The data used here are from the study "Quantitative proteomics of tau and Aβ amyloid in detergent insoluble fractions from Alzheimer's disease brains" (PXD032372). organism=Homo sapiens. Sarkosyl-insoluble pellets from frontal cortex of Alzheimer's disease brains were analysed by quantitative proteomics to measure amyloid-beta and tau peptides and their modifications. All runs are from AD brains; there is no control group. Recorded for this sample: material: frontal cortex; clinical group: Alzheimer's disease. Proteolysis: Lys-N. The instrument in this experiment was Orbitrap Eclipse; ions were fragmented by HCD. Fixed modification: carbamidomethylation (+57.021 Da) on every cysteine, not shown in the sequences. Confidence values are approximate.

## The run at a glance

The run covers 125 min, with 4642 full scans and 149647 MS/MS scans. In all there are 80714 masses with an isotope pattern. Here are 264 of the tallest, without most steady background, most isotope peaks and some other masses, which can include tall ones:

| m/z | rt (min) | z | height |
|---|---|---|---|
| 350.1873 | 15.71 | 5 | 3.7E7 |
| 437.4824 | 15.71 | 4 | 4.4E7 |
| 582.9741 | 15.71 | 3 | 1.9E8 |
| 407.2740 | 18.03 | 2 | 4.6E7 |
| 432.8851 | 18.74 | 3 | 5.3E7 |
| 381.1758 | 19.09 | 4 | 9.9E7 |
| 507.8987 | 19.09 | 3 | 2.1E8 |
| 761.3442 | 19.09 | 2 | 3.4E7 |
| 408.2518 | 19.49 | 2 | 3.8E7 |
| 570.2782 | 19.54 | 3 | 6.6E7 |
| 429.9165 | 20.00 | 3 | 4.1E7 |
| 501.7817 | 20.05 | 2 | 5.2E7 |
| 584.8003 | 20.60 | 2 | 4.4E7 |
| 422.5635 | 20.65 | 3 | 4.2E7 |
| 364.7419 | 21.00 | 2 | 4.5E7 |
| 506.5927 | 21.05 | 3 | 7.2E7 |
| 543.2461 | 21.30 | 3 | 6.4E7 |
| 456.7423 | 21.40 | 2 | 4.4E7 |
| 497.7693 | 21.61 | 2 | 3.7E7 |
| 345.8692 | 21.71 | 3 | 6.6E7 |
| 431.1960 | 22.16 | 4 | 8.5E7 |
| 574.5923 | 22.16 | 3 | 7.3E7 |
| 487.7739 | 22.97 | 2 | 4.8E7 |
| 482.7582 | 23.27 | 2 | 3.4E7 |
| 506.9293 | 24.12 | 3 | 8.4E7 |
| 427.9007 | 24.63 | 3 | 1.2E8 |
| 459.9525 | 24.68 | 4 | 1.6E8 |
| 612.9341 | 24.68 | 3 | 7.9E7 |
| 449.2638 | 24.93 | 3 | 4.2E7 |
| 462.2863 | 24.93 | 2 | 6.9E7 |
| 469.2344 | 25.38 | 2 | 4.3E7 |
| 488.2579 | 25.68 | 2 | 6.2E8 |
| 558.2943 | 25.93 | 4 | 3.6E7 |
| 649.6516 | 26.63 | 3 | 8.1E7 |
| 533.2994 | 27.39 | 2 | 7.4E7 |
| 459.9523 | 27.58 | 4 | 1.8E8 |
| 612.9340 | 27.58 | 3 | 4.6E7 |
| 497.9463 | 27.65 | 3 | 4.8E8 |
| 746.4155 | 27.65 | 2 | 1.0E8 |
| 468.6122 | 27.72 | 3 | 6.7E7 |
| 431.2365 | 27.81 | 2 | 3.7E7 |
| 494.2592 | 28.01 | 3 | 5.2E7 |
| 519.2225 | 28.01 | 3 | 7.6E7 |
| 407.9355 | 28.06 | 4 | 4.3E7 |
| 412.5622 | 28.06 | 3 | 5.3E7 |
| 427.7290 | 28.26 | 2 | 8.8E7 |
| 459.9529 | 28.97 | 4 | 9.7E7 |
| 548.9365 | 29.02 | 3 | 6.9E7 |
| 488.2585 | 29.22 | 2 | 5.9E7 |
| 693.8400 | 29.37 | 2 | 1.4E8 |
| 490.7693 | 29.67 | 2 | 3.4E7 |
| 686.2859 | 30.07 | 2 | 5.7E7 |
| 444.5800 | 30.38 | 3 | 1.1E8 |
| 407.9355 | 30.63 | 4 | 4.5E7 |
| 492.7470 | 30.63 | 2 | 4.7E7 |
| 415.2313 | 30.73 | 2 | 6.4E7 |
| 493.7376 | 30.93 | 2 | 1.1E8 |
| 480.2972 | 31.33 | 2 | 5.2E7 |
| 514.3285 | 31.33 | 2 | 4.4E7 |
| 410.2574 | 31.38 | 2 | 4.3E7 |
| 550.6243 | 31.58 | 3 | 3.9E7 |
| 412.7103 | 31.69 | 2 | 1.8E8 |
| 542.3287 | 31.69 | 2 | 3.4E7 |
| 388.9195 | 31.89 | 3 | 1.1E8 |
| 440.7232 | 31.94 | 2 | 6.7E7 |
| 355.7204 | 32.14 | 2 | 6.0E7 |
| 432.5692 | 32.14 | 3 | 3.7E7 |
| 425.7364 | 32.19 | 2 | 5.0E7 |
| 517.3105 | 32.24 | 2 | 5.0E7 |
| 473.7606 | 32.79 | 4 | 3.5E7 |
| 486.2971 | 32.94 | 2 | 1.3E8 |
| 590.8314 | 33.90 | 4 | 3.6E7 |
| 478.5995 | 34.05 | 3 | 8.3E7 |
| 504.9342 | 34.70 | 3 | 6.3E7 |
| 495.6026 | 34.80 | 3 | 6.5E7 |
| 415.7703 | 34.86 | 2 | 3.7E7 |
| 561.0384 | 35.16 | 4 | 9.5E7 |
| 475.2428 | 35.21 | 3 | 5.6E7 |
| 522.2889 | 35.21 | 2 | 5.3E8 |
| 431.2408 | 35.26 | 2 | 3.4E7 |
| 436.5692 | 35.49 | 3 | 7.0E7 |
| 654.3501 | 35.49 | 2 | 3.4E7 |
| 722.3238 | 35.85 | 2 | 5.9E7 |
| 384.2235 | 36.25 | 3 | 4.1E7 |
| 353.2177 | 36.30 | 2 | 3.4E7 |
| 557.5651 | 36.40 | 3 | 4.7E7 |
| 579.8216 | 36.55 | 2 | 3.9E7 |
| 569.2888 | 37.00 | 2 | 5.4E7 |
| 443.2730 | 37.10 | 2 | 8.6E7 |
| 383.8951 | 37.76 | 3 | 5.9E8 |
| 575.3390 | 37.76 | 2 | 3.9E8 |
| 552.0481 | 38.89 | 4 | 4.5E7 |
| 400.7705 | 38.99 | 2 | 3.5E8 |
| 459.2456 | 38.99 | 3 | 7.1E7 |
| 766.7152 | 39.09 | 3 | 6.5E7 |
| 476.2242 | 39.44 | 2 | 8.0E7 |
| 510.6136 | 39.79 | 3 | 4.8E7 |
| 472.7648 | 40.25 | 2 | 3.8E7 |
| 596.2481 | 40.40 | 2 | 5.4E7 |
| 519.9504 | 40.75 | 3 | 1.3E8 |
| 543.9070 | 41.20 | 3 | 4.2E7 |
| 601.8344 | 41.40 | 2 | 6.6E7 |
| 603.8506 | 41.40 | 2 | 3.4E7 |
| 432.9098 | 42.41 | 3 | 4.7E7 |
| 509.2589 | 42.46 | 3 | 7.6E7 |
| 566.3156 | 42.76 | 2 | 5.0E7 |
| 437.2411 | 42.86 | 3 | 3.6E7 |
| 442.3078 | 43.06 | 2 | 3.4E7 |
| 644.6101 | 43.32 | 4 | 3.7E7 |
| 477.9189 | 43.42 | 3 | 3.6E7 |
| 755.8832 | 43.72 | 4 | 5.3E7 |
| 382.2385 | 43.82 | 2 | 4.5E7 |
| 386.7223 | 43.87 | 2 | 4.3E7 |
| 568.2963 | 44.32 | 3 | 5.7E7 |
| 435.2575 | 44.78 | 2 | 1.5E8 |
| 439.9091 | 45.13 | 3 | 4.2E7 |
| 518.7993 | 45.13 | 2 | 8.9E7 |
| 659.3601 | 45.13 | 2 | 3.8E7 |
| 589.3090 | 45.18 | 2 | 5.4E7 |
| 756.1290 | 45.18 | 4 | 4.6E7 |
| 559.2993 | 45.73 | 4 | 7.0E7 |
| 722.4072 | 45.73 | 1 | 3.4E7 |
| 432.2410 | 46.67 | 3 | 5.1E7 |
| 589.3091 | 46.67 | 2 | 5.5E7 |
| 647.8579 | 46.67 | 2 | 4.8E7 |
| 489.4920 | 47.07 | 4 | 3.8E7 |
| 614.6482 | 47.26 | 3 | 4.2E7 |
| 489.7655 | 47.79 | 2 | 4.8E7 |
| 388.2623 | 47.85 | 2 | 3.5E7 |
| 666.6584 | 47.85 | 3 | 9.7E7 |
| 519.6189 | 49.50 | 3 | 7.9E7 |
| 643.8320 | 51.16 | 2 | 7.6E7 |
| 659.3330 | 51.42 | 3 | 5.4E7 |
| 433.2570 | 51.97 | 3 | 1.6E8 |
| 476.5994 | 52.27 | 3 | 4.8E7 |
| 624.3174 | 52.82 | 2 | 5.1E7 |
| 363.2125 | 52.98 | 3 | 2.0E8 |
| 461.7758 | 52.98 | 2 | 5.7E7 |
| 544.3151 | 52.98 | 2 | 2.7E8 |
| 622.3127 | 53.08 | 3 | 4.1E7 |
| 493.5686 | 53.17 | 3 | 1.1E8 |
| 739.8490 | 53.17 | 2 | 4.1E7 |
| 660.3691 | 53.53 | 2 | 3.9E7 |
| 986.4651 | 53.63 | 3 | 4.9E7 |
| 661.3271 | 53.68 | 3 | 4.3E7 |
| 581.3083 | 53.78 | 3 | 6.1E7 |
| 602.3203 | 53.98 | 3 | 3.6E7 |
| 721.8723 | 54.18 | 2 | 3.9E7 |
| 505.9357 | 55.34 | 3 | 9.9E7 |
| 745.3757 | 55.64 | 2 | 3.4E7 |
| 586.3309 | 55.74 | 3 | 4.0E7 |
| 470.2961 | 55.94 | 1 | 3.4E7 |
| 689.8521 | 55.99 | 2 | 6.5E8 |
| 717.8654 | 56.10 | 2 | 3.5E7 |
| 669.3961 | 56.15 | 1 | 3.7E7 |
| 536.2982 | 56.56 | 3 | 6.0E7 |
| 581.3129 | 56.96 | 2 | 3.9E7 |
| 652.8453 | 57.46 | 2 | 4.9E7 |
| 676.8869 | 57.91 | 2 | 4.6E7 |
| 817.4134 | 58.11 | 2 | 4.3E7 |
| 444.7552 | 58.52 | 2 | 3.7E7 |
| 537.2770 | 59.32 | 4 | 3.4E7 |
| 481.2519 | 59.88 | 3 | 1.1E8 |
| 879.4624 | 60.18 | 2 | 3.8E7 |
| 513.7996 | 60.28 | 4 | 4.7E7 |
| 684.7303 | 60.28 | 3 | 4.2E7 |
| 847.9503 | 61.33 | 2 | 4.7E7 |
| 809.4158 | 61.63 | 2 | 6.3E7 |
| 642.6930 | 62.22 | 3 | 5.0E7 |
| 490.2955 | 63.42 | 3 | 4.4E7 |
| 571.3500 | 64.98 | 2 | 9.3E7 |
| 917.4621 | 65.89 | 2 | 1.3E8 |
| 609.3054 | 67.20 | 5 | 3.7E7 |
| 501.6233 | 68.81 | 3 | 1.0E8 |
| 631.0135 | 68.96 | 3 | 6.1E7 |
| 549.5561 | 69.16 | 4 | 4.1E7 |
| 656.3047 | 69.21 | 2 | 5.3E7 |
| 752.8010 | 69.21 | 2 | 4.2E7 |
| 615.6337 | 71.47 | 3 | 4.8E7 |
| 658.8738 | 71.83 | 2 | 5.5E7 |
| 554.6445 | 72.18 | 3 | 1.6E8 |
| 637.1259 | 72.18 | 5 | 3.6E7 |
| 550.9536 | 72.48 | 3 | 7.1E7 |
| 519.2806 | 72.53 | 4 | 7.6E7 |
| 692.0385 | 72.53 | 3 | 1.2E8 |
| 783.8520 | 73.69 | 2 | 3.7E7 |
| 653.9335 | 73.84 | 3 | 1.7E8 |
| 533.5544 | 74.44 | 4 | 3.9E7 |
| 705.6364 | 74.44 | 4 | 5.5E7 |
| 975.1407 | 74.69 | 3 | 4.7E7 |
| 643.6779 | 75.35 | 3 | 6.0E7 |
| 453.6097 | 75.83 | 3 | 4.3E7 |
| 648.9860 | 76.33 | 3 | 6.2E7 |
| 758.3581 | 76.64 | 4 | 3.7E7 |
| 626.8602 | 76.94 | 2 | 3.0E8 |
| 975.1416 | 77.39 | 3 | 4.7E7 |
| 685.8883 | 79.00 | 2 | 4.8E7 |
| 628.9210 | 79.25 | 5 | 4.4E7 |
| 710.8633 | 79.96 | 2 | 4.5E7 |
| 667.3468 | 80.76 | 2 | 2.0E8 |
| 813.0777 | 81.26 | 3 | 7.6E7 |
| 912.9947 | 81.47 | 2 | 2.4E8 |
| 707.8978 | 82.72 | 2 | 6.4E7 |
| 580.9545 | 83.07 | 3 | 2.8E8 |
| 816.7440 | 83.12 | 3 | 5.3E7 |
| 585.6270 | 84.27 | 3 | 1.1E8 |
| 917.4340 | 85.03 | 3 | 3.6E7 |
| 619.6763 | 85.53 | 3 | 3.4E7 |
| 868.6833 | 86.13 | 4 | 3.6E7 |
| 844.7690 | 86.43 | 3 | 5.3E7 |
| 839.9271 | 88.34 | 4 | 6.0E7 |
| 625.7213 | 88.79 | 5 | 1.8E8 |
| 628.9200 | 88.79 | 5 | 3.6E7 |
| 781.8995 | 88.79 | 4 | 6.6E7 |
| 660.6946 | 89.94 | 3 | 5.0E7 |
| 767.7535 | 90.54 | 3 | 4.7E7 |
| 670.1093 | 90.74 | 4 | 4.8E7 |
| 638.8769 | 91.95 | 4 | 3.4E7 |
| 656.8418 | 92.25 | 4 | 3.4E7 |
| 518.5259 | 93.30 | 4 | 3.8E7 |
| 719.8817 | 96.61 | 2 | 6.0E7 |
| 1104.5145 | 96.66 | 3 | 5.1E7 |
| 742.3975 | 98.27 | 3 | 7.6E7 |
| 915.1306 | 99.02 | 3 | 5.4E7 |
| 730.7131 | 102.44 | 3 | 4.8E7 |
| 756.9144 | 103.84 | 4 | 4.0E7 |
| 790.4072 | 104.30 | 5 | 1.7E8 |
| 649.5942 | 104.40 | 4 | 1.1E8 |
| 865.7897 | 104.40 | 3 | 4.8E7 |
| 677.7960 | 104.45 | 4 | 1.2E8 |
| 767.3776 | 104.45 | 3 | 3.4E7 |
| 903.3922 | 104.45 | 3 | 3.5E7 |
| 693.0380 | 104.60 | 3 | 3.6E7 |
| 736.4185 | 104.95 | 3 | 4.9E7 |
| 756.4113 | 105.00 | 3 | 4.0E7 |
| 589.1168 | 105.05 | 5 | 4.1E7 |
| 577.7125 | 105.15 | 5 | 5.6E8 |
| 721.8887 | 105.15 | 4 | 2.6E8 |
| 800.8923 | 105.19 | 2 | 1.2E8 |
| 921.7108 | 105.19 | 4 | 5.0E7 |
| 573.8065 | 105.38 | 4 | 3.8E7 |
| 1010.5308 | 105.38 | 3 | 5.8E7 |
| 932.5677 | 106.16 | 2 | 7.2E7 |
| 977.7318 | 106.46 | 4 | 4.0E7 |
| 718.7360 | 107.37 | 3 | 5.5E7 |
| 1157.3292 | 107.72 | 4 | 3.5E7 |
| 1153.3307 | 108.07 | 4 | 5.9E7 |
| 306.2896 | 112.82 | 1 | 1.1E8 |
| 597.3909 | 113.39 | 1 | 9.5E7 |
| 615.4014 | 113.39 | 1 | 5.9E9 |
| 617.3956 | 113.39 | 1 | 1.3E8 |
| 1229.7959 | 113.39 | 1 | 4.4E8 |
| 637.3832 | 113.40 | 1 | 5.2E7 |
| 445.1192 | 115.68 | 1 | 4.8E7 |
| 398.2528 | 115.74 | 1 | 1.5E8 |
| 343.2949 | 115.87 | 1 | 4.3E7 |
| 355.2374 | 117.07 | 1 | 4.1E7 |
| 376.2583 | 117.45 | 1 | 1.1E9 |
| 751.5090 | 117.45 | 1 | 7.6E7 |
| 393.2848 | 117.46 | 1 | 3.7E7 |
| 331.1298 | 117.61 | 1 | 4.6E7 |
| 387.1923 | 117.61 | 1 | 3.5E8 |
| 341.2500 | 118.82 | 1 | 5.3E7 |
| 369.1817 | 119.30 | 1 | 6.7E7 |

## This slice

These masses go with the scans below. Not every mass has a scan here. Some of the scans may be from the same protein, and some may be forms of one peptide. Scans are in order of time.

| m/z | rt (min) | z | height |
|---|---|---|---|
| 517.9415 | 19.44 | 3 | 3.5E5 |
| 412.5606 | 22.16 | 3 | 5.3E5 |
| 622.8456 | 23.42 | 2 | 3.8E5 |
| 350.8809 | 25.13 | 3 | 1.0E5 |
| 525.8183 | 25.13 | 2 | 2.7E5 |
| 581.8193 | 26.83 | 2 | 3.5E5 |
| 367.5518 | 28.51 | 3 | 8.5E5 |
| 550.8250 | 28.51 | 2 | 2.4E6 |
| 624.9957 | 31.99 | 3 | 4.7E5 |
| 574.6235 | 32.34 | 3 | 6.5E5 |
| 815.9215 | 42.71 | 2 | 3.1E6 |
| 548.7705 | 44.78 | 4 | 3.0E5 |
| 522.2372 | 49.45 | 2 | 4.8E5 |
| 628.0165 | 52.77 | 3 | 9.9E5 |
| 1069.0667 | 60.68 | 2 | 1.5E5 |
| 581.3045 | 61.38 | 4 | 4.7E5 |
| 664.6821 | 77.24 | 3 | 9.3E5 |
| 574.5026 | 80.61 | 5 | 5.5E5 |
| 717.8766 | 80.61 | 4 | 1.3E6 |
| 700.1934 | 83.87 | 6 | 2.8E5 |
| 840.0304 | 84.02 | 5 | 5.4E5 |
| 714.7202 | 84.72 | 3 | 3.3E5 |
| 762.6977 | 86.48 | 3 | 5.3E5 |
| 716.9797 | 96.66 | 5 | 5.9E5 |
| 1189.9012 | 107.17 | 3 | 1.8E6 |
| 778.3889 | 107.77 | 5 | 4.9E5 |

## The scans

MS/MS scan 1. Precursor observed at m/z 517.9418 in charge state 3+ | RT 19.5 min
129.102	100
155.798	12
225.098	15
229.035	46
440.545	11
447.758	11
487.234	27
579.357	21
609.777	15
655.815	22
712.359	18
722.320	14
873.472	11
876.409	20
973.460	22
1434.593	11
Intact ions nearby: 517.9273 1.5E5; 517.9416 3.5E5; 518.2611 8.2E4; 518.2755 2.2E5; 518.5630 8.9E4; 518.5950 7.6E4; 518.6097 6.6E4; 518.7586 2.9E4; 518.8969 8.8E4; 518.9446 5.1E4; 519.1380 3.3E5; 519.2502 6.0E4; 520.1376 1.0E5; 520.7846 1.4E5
ID: KIISHPGPSSESKGQ (probable)
Source protein: Protein piccolo (PCLO, Q9Y6V0)
Marked peaks:
- y10(2+), 487.234
- b5, 579.357
- y13(2+), 655.815
- y14(2+), 712.359
- y7, 722.320
- y9, 876.409
- y10, 973.460

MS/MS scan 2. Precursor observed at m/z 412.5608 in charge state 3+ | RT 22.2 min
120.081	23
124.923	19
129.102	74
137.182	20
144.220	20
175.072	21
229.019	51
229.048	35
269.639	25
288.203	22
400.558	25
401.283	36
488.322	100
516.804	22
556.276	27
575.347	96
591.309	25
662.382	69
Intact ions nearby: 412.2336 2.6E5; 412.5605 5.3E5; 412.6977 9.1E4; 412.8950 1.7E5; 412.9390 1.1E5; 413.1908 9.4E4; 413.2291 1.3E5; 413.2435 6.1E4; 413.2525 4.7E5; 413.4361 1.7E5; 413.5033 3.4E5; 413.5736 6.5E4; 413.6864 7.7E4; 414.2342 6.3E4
ID: KRDSSSSSLRL (confident)
Source protein: Protein piccolo (PCLO, Q9Y6V0)
Marked peaks:
- int SS, 175.072
- y2, 288.203
- y3, 401.283
- y4, 488.322
- b5-18, 556.276
- y5, 575.347
- y6, 662.382

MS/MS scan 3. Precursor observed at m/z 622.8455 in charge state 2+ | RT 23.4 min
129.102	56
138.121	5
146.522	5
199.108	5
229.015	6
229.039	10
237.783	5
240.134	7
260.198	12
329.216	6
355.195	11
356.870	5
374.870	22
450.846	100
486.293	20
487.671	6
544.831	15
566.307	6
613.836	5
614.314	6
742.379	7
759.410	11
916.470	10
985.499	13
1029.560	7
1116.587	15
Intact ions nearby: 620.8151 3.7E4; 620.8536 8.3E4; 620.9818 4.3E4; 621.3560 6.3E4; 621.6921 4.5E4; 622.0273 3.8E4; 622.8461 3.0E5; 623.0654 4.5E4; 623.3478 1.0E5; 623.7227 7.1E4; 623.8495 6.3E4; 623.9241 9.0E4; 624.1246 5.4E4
ID: KSISSQQPEKI (confident)
Source protein: Protein piccolo (PCLO, Q9Y6V0)
Marked peaks:
- b2-17, 199.108
- y2, 260.198
- b3, 329.216
- y4, 486.293
- precursor-18(2+), 613.836
- b6-17, 614.314
- b7-17, 742.379
- b7, 759.410
- y8, 916.470
- b9, 985.499
- y9, 1029.560
- y10, 1116.587

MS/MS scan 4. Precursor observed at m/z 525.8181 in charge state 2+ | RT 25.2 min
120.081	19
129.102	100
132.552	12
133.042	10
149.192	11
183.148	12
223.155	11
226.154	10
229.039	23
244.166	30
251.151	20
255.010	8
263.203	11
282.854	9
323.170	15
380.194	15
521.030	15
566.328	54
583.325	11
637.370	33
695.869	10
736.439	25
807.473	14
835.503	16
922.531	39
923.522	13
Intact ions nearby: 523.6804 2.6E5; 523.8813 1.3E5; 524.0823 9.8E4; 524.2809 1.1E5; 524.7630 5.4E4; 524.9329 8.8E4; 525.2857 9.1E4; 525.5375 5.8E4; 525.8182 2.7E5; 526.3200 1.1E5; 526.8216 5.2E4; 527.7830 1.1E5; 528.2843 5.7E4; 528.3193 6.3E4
ID: KSVVAPPGAPK (confident)
Source protein: Eukaryotic peptide chain release factor GTP-binding subunit ERF3A (GSPT1, P15170)
Marked peaks:
- y1-18, 129.102
- y2-18, 226.154
- y2, 244.166
- int APPG, 323.170
- y6, 566.328
- y7, 637.370
- b8, 736.439
- b9, 807.473
- y9, 835.503
- y10, 922.531

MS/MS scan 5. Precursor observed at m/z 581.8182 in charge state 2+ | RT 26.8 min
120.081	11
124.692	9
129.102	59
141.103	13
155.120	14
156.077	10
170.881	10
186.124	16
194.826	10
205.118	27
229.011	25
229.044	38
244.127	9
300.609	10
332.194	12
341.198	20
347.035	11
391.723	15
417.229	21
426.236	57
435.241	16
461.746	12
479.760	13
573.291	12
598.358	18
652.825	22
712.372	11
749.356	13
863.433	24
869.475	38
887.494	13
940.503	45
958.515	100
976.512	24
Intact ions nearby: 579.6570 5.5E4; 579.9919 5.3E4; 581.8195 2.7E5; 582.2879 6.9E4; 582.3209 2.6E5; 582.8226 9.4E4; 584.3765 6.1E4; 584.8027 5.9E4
ID: KTAPVTTTSAVS (probable)
Source protein: Protein piccolo (PCLO, Q9Y6V0)
Marked peaks:
- y2, 205.118
- b7-18(2+), 341.198
- b8-18(2+), 391.723
- b9-18(2+), 435.241
- b10(2+), 479.760
- b6, 598.358
- b9-18, 869.475
- b9, 887.494
- b10-18, 940.503
- b10, 958.515

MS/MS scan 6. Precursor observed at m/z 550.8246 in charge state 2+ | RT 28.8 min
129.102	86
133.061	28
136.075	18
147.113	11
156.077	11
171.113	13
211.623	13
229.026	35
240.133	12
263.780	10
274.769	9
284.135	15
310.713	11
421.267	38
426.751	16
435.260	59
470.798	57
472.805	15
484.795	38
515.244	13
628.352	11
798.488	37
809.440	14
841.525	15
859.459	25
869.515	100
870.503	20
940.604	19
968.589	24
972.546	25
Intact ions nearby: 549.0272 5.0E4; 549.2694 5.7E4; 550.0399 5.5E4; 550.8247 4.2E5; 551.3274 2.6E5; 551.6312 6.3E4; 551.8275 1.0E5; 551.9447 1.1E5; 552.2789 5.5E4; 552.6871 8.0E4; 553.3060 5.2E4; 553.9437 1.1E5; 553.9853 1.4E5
ID: KITRGIEAVGG (confident)
Source protein: Cytochrome b-c1 complex subunit 2, mitochondrial (UQCRC2, P22695)
Marked peaks:
- y2, 133.061
- int GI, 171.113
- b8-17(2+), 426.751
- b8(2+), 435.260
- b9(2+), 484.795
- b7, 798.488
- a8, 841.525
- y9, 859.459
- b8, 869.515
- b9, 968.589
- y10, 972.546

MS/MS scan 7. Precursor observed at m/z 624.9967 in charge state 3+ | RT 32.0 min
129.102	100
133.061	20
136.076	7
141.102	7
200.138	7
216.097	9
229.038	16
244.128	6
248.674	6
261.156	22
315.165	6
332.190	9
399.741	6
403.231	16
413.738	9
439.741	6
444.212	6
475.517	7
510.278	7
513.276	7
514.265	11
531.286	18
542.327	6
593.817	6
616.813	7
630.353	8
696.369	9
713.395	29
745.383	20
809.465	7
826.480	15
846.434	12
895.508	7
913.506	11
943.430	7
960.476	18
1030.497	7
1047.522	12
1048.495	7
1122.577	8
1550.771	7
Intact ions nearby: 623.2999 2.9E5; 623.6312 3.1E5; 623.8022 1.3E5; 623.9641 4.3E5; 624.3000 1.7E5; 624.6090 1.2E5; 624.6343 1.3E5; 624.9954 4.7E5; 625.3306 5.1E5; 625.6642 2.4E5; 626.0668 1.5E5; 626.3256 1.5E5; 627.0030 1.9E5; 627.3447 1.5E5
ID: KTIAQGNLSNTDVQAAKN (confident)
Source protein: Cytochrome b-c1 complex subunit 2, mitochondrial (UQCRC2, P22695)
Marked peaks:
- y1, 133.061
- int AK, 200.138
- int NT, 216.097
- y2-17, 244.128
- y2, 261.156
- y3-17, 315.165
- y3, 332.190
- y4, 403.231
- b8(2+), 413.738
- int TDVQ, 444.212
- y5-17, 514.265
- y5, 531.286
- b5, 542.327
- y6, 630.353
- b7-17, 696.369
- b7, 713.395
- y7, 745.383
- b8-17, 809.465
- b8, 826.480
- y8, 846.434
- b9-18, 895.508
- b9, 913.506
- y9-17, 943.430
- y9, 960.476
- y10-17, 1030.497
- y10, 1047.522

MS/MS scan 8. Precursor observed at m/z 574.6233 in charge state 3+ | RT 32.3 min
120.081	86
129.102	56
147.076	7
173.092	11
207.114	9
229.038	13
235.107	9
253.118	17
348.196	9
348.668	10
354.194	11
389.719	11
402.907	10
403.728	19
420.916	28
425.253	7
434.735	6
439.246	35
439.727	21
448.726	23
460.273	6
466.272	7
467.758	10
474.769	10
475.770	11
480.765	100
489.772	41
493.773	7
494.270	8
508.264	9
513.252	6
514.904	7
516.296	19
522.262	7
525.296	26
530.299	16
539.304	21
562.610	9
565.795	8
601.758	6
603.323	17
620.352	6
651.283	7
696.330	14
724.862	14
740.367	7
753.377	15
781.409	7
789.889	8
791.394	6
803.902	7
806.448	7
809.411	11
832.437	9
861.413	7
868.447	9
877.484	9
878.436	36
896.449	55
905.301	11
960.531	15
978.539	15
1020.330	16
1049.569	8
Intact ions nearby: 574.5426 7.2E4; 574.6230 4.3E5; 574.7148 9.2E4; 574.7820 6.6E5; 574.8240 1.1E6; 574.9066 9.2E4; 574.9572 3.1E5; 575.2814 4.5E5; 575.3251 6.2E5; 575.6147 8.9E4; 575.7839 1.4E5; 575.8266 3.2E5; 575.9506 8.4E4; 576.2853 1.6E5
ID: KQQGPGRDPLQQDGTP (probable)
Source protein: Protein piccolo (PCLO, Q9Y6V0)
Marked peaks:
- b2-18(2+), 120.081
- b5-17, 522.262
- b11(2+), 603.323
- b13(2+), 724.862
- b14(2+), 753.377
- b15(2+), 803.902

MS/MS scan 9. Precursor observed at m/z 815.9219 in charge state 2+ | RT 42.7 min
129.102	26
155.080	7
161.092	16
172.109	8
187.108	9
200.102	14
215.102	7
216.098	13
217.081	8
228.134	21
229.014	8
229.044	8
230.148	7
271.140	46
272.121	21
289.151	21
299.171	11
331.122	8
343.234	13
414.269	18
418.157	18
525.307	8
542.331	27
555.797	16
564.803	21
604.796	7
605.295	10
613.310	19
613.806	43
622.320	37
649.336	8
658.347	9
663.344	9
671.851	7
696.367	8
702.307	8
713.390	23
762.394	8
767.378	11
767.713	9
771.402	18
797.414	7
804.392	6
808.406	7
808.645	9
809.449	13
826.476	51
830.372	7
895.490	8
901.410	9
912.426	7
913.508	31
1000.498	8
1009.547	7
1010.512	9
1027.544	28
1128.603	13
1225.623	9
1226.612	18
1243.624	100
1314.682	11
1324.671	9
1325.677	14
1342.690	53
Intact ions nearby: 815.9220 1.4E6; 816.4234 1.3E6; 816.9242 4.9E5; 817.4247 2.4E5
Against scan 7, this peptide measures about 242.14 Da lighter. Recurring here: that scan's b5, b7, b8 and b9. Shifted by that mass: that scan's y4 to 161.092 (y2 here), y5 to 289.151 (y3 here).
ID: KTIAQGNLSNTDVQAA (confident)
Source protein: Cytochrome b-c1 complex subunit 2, mitochondrial (UQCRC2, P22695)
Marked peaks:
- y2, 161.092
- int AQ-28, 172.109
- int DV-28, 187.108
- int AQ, 200.102
- int DV, 215.102
- int NT, 216.098
- int TD, 217.081
- int NL, 228.134
- b2, 230.148
- y3-18, 271.140
- y3-17, 272.121
- y3, 289.151
- int VQA, 299.171
- int NTD, 331.122
- b3, 343.234
- b4, 414.269
- int SNTD, 418.157
- b5-17, 525.307
- b5, 542.331
- b11-18(2+), 555.797
- b11(2+), 564.803
- b12-18(2+), 613.310
- b12-17(2+), 613.806
- b12(2+), 622.320
- b13-17(2+), 663.344
- b13(2+), 671.851
- b7-17, 696.367
- b7, 713.390
- b15-18(2+), 762.394
- b15(2+), 771.402
- b8-17, 809.449
- b8, 826.476
- b9-18, 895.490
- b9, 913.508
- b10-18, 1009.547
- b10-17, 1010.512
- b10, 1027.544
- b11, 1128.603
- b12-18, 1225.623
- b12-17, 1226.612
- b12, 1243.624
- b13-18, 1324.671
- b13-17, 1325.677
- b13, 1342.690

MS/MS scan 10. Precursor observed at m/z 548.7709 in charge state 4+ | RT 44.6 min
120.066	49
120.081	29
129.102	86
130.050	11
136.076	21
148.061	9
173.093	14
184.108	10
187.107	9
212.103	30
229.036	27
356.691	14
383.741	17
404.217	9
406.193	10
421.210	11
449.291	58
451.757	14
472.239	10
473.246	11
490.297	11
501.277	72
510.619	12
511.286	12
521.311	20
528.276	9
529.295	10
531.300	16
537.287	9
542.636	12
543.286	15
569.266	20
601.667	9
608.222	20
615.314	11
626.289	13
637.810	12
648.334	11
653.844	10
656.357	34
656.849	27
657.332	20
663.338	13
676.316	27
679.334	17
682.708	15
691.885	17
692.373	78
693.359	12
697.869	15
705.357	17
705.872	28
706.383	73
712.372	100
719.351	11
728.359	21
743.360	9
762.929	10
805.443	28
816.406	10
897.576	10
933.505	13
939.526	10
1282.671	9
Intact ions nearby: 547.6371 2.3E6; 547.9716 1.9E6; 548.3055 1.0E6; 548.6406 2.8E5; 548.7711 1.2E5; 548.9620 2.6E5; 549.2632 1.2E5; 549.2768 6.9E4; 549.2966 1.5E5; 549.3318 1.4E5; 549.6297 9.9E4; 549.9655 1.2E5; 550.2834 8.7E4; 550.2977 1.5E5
ID: KAQEAEALDVSFSHASSSART (probable)
Source protein: Protein piccolo (PCLO, Q9Y6V0)
Marked peaks:
- y1, 120.066
- imm F, 120.081
- b5, 528.276
- y11(2+), 569.266
- b6, 657.332
- y13(2+), 676.316
- y7, 679.334
- b7, 728.359
- y8, 816.406

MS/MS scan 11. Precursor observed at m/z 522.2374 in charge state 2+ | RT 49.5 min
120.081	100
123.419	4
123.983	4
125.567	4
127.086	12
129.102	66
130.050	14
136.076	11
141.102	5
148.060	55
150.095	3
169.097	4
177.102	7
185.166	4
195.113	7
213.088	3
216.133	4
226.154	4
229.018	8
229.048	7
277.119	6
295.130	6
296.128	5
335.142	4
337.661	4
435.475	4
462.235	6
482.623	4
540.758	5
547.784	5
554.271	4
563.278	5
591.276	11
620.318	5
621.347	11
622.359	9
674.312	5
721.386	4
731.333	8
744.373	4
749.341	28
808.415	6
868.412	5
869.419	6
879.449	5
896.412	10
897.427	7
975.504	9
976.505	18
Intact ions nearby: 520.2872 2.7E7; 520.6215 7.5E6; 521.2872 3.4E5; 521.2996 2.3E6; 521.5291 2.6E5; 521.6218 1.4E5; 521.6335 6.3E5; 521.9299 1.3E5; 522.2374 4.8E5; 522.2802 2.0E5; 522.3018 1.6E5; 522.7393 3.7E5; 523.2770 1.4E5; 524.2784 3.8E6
ID: KGEFETGFE (confident)
Source protein: Eukaryotic peptide chain release factor GTP-binding subunit ERF3A (GSPT1, P15170) (or a close relative)
Marked peaks:
- imm F, 120.081
- y1-18, 130.050
- y1, 148.060
- b2-17, 169.097
- y2-18, 277.119
- y2, 295.130
- b6-18(2+), 337.661
- b4, 462.235
- a5, 563.278
- b5, 591.276
- b6-18, 674.312
- b7-18, 731.333
- b7, 749.341
- b8, 896.412

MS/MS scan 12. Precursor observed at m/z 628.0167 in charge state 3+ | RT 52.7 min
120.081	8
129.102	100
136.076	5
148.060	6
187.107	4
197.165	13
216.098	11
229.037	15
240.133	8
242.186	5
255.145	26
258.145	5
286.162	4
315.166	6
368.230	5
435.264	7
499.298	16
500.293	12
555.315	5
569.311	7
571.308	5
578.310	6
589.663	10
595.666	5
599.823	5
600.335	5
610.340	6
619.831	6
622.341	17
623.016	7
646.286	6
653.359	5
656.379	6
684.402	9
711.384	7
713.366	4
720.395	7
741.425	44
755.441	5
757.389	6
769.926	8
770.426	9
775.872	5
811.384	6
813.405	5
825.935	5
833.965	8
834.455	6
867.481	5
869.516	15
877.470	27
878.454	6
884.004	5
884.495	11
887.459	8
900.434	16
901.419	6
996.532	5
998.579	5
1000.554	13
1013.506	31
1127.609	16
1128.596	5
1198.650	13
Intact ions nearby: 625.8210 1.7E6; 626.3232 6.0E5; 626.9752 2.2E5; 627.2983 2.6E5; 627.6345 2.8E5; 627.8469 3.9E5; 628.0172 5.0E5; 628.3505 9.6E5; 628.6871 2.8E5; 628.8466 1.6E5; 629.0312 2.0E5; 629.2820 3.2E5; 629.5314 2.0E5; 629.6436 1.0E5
ID: KSQVQIAEEKLEGRVAP (confident)
Source protein: Protein piccolo (PCLO, Q9Y6V0)
Marked peaks:
- y2, 187.107
- b5(2+), 286.162
- int SQV, 315.166
- y8(2+), 435.264
- y5, 499.298
- b5, 571.308
- y11(2+), 599.823
- y6-18, 610.340
- precursor-17(3+), 622.341
- y12(2+), 656.379
- b6, 684.402
- y13-18(2+), 711.384
- y13(2+), 720.395
- y7, 741.425
- b7, 755.441
- y14(2+), 769.926
- y14(2+)+i, 770.426
- y15(2+), 833.965
- y8, 869.516
- y16(2+), 877.470
- b16(2+), 884.004
- b8, 884.495
- y9, 998.579
- y10, 1127.609
- y11, 1198.650

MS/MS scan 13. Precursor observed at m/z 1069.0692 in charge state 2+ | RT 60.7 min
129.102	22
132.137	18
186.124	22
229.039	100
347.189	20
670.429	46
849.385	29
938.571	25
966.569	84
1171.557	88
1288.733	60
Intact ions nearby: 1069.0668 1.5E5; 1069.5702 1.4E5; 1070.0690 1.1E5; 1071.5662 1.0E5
ID: KVKATAAPAGAPPQPQDLEFT (possible)
Source protein: Cytochrome b-c1 complex subunit 2, mitochondrial (UQCRC2, P22695), if the peptide is right
Marked peaks:
- b7, 670.429
- a11, 938.571
- b11, 966.569
- y10, 1171.557
- b14, 1288.733

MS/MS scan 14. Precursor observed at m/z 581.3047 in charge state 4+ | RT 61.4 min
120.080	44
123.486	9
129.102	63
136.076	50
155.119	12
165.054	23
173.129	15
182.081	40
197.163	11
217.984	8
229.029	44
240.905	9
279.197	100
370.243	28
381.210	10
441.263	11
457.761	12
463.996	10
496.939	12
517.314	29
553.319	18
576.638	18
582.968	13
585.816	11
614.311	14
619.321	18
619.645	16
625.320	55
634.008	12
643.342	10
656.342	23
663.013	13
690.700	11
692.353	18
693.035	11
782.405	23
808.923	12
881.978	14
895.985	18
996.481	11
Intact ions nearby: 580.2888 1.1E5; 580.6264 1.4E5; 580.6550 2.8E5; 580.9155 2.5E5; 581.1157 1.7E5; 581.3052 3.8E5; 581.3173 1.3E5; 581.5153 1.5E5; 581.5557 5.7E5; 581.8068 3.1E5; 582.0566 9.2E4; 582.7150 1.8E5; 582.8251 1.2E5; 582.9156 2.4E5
ID: KAVAFQNPQTHVIENLHAAAY (probable)
Source protein: Cytochrome b-c1 complex subunit 2, mitochondrial (UQCRC2, P22695)
Marked peaks:
- imm F, 120.080
- imm Y, 136.076
- y1, 182.081
- b4, 370.243
- b5, 517.314
- y11(2+), 619.321
- b17(3+), 643.342
- b19(3+), 690.700
- b14(2+), 782.405
- b16(2+), 895.985

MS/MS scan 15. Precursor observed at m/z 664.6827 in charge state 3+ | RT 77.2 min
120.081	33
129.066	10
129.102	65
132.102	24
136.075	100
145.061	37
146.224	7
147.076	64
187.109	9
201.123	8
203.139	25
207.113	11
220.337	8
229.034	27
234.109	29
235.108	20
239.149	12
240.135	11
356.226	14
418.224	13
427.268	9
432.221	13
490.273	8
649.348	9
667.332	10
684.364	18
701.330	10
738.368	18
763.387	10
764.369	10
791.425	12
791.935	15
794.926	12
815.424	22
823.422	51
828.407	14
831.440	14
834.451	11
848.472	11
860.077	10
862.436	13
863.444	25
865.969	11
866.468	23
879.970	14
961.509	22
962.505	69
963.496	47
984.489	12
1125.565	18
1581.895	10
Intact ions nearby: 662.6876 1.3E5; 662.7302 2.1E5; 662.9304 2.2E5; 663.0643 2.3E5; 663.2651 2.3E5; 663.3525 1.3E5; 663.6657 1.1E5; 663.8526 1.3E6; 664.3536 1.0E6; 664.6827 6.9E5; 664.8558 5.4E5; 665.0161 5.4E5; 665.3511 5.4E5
ID: KQVAEQFLNM[Oxidation]RGGLGLSGA (confident)
Source protein: Cytochrome b-c1 complex subunit 2, mitochondrial (UQCRC2, P22695)
Marked peaks:
- b2-18(2+), 120.081
- y2-18, 129.066
- y2, 147.076
- y3, 234.109
- b2-18, 239.149
- b2-17, 240.135
- b3, 356.226
- b4, 427.268
- b6-17, 667.332
- b6, 684.364
- b13(2+), 738.368
- b14(2+), 794.926
- b15(2+), 823.422
- b7, 831.440
- b16(2+), 879.970

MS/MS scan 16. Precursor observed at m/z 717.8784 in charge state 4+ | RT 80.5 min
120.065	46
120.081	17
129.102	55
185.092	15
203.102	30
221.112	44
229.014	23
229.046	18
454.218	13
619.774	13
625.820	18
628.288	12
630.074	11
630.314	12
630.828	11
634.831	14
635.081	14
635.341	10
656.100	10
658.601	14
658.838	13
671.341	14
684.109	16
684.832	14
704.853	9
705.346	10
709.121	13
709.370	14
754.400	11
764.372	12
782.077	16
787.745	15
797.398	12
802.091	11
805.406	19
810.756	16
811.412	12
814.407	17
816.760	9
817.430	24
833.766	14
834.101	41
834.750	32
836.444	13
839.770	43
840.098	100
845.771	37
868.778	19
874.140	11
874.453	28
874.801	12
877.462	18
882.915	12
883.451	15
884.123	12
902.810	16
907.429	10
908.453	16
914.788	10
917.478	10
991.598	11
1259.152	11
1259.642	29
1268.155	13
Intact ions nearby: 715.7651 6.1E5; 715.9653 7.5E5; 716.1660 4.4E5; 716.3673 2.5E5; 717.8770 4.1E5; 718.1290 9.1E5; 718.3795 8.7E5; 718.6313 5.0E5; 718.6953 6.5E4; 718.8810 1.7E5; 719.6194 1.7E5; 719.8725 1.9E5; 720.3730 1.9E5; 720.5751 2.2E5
ID: KAGSRYEDFSNLGTTHLLRLTSSLTT (probable)
Source protein: Cytochrome b-c1 complex subunit 2, mitochondrial (UQCRC2, P22695)
Marked peaks:
- y1, 120.065
- b3-18(2+), 120.081
- y2-18, 203.102
- y2, 221.112
- b8(2+), 454.218
- b11-17(2+), 619.774
- b11(2+), 628.288
- b12(2+), 684.832
- b21(3+), 787.745
- b22(3+), 816.760
- b23(3+), 845.771
- b16(2+), 882.915
- b8, 907.429
- b23-18(2+), 1259.152
- b23-17(2+), 1259.642
- b23(2+), 1268.155

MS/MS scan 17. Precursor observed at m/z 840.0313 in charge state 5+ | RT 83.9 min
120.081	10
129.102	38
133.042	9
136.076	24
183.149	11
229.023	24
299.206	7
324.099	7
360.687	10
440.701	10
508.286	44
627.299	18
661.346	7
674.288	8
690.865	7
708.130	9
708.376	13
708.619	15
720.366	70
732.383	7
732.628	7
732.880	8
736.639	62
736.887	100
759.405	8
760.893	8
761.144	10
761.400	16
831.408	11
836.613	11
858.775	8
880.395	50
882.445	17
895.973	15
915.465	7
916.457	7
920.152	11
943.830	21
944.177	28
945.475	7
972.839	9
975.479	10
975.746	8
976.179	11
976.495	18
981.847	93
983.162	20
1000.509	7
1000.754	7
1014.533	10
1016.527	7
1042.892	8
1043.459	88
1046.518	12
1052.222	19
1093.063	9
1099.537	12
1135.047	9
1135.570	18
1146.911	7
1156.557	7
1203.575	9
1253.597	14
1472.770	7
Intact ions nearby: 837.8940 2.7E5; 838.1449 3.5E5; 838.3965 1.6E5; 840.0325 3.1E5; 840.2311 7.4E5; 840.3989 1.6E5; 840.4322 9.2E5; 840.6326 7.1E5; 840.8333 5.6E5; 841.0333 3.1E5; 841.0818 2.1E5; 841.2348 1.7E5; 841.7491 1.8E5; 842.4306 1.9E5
ID: KAVAFQNPQTHVIENLHAAAYRNALANPLYCPDYRIG (probable)
Source protein: Cytochrome b-c1 complex subunit 2, mitochondrial (UQCRC2, P22695)
Marked peaks:
- imm F, 120.081
- imm C(cam), 133.042
- imm Y, 136.076
- b3, 299.206
- int YC, 324.099
- y6(2+), 360.687
- y7(2+), 440.701
- y4, 508.286
- y10(2+), 627.299
- b12(2+), 661.346
- y6, 720.366
- b7, 759.405
- precursor-17(5+), 836.613
- b23(3+), 858.775
- y7, 880.395
- b24(3+), 882.445
- b16(2+), 895.973
- b25(3+), 920.152
- b26(3+), 943.830
- b27(3+), 981.847
- y8, 1043.459
- y19(2+), 1099.537
- y20(2+), 1135.047
- y9, 1156.557
- y21(2+), 1203.575
- y10, 1253.597

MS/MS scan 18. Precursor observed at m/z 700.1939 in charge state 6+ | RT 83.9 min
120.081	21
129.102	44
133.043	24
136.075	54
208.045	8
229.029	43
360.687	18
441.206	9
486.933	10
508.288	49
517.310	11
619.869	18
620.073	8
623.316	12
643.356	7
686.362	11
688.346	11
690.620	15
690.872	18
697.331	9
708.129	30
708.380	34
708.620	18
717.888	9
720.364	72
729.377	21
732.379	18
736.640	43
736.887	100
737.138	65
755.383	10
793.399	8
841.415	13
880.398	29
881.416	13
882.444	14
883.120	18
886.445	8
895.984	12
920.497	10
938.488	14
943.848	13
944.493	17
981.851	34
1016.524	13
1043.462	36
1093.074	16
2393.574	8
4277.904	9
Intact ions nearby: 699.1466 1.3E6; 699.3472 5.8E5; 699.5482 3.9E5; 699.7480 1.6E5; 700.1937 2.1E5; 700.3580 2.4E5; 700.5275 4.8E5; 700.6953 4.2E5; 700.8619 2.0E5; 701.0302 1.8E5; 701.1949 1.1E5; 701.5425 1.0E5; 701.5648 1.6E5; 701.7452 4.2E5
The same neutral mass as scan 17, at another charge and at about the same time. Recurring here: that scan's b16(2+), b27(3+), y4, y6, y6(2+), y7 and y8.
ID: KAVAFQNPQTHVIENLHAAAYRNALANPLYCPDYRIG (probable)
Source protein: Cytochrome b-c1 complex subunit 2, mitochondrial (UQCRC2, P22695)
Marked peaks:
- imm F, 120.081
- imm C(cam), 133.043
- imm Y, 136.075
- y6(2+), 360.687
- y4, 508.288
- b5, 517.310
- y5, 623.316
- b13(2+), 717.888
- y6, 720.364
- y7, 880.398
- b16(2+), 895.984
- b27(3+), 981.851
- y8, 1043.462

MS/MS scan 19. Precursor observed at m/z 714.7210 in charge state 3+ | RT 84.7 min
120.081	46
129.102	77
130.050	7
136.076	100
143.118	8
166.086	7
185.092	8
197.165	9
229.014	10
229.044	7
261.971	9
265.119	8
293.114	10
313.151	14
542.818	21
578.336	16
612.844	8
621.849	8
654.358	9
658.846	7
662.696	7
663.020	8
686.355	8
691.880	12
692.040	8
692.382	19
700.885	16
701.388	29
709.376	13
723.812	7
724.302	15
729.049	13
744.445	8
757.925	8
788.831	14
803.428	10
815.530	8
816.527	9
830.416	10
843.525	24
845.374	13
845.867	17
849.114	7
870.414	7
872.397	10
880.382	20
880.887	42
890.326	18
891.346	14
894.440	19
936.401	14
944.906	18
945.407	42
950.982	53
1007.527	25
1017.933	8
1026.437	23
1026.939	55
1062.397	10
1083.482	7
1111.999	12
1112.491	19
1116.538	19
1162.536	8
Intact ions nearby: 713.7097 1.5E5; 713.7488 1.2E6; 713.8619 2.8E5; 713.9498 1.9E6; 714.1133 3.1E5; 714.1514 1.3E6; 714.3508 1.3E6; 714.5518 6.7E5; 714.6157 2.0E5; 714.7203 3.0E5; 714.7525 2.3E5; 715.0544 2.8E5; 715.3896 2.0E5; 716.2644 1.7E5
ID: KILQDIDRELDLVERESA (probable)
Source protein: Protein piccolo (PCLO, Q9Y6V0)
Marked peaks:
- b10(2+), 612.844
- y11(2+), 658.846
- y7, 803.428
- y14(2+), 830.416
- y15(2+), 894.440
- y16(2+), 950.982
- y17(2+), 1007.527

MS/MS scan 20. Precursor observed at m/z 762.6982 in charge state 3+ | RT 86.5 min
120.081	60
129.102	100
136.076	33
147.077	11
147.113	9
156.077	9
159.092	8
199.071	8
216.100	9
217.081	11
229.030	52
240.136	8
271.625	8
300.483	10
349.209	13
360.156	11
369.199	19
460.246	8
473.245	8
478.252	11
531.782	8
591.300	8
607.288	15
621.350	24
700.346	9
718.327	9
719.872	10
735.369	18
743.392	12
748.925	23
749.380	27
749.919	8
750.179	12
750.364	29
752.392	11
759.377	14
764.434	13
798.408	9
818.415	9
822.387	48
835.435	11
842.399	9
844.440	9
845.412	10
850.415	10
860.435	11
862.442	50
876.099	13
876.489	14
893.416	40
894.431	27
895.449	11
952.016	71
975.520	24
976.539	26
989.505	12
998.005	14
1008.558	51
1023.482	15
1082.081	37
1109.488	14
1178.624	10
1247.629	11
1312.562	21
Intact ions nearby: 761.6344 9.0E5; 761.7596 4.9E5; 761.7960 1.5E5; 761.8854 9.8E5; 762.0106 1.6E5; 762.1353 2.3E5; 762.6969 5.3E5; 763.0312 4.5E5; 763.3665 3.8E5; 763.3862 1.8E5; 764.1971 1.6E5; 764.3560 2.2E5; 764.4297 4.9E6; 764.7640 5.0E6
ID: KFNPFDLISDSEASQEETTK (confident)
Source protein: Protein piccolo (PCLO, Q9Y6V0)
Marked peaks:
- imm F, 120.081
- y1-18, 129.102
- y1, 147.113
- y3, 349.209
- int PFD, 360.156
- y4-18, 460.246
- y4, 478.252
- b9(2+), 531.782
- y5, 607.288
- y6-17, 718.327
- y7, 822.387
- b7-18, 844.440
- b7-17, 845.412
- b7, 862.442
- y8, 893.416
- b8, 975.520
- y10, 1109.488

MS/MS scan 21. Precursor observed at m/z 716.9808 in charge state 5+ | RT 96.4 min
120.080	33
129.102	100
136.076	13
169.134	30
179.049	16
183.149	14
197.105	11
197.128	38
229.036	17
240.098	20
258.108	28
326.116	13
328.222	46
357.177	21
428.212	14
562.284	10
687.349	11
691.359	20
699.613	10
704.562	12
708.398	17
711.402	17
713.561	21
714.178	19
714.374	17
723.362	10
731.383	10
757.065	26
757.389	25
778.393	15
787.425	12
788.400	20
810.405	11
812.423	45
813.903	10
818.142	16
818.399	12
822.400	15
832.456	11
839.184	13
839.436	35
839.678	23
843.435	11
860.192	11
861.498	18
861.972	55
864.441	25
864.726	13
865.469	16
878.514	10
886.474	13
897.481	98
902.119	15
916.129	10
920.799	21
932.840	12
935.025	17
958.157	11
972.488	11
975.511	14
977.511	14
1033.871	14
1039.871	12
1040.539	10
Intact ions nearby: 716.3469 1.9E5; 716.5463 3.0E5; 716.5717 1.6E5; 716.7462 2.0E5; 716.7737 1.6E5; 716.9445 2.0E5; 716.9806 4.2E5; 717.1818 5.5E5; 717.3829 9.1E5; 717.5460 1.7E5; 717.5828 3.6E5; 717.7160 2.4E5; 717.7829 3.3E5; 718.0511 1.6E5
ID: KVTSEELHYFVQNHFTSARMALIGLGVSHPVL (probable)
Source protein: Cytochrome b-c1 complex subunit 2, mitochondrial (UQCRC2, P22695)
Marked peaks:
- imm F, 120.080
- imm Y, 136.076
- y3, 328.222
- y7, 708.398
- b12(2+), 731.383
- b7, 787.425
- b13(2+), 788.400
- y17(2+), 861.498
- y9, 878.514
- y24(3+), 886.474
- b24(3+), 920.799
- y18(2+), 935.025
- b26(3+), 977.511

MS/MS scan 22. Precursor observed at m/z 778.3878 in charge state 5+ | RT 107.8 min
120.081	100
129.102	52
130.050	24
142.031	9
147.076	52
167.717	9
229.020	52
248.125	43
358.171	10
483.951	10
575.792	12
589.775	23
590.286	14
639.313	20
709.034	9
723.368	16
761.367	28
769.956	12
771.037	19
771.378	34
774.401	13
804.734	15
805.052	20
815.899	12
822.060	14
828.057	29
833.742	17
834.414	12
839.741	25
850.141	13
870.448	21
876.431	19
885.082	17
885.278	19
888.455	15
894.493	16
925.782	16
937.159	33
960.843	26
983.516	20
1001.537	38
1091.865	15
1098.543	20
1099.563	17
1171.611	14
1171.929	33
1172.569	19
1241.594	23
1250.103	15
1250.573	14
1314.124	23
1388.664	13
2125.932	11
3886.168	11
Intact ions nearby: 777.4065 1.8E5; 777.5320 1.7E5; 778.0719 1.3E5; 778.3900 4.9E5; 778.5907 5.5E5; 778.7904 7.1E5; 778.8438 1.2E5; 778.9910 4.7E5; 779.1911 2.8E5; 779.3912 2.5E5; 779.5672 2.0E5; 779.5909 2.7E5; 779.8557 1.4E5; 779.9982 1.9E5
ID: KLDSRAEACFVNCVERFIDTSQFILNRLEQTQ (probable)
Source protein: Mitochondrial import inner membrane translocase subunit Tim8 A (TIMM8A, O60220)
Marked peaks:
- imm F, 120.081
- y1-17, 130.050
- y1, 147.076
- y2, 248.125
- y3-18, 358.171
- b10(2+), 589.775
- b11(2+), 639.313
- b19(3+), 771.037
- b19(3+)+i, 771.378
- y6, 774.401
- b20(3+), 804.734
- b21(3+), 833.742
- y7-18, 870.448
- b22(3+), 876.431
- y7, 888.455
- y8-18, 983.516
- y8, 1001.537
- b18(2+), 1098.543
- b21-17(2+), 1241.594
- b21(2+), 1250.103
- b22(2+), 1314.124

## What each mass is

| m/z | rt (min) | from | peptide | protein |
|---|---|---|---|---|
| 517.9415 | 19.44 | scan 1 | KIISHPGPSSESKGQ | PCLO |
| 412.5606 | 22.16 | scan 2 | KRDSSSSSLRL | PCLO |
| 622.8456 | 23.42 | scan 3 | KSISSQQPEKI | PCLO |
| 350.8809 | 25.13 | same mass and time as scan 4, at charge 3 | KSVVAPPGAPK | GSPT1 |
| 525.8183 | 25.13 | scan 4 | KSVVAPPGAPK | GSPT1 |
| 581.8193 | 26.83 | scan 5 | KTAPVTTTSAVS | PCLO |
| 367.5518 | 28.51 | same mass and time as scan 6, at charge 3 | KITRGIEAVGG | UQCRC2 |
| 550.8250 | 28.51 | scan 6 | KITRGIEAVGG | UQCRC2 |
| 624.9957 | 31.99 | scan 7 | KTIAQGNLSNTDVQAAKN | UQCRC2 |
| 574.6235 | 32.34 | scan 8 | KQQGPGRDPLQQDGTP | PCLO |
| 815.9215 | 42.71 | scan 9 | KTIAQGNLSNTDVQAA | UQCRC2 |
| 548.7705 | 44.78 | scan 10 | KAQEAEALDVSFSHASSSART | PCLO |
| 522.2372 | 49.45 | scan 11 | KGEFETGFE | GSPT1 (or a close relative) |
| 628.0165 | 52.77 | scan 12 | KSQVQIAEEKLEGRVAP | PCLO |
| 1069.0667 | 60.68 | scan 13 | KVKATAAPAGAPPQPQDLEFT (uncertain) | UQCRC2, if the peptide is right |
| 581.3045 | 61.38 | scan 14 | KAVAFQNPQTHVIENLHAAAY | UQCRC2 |
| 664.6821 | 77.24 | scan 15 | KQVAEQFLNM[Oxidation]RGGLGLSGA | UQCRC2 |
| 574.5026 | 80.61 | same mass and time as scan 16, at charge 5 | KAGSRYEDFSNLGTTHLLRLTSSLTT | UQCRC2 |
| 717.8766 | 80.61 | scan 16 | KAGSRYEDFSNLGTTHLLRLTSSLTT | UQCRC2 |
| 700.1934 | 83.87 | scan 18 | KAVAFQNPQTHVIENLHAAAYRNALANPLYCPDYRIG | UQCRC2 |
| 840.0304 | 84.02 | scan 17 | KAVAFQNPQTHVIENLHAAAYRNALANPLYCPDYRIG | UQCRC2 |
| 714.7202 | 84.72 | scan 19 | KILQDIDRELDLVERESA | PCLO |
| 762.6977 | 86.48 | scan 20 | KFNPFDLISDSEASQEETTK | PCLO |
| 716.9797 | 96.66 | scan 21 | KVTSEELHYFVQNHFTSARMALIGLGVSHPVL | UQCRC2 |
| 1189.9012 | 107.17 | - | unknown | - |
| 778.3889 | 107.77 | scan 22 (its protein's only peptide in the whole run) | KLDSRAEACFVNCVERFIDTSQFILNRLEQTQ | TIMM8A (rests on one peptide) |

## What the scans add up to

- Scans 1, 2, 3, 5, 8, 10, 12, 19 and 20: 9 peptides of Protein piccolo (PCLO, Q9Y6V0). These scans cover residues 172-191, 221-247, 662-673, 829-843, 1266-1282, 3761-3778 and 4306-4337 of its 5142 residues.
- Scans 4 and 11: 2 peptides of Eukaryotic peptide chain release factor GTP-binding subunit ERF3A (GSPT1, P15170). These scans cover residues 61-71 and 187-195 of its 499 residues. 1 of the peptides could also come from a close relative.
- Scans 6, 7, 9, 14, 15, 16, 17, 18 and 21: 8 peptides of Cytochrome b-c1 complex subunit 2, mitochondrial (UQCRC2, P22695). These scans cover residues 66-91, 98-108, 162-249 and 359-376 of its 453 residues. Scan 13 may belong here too.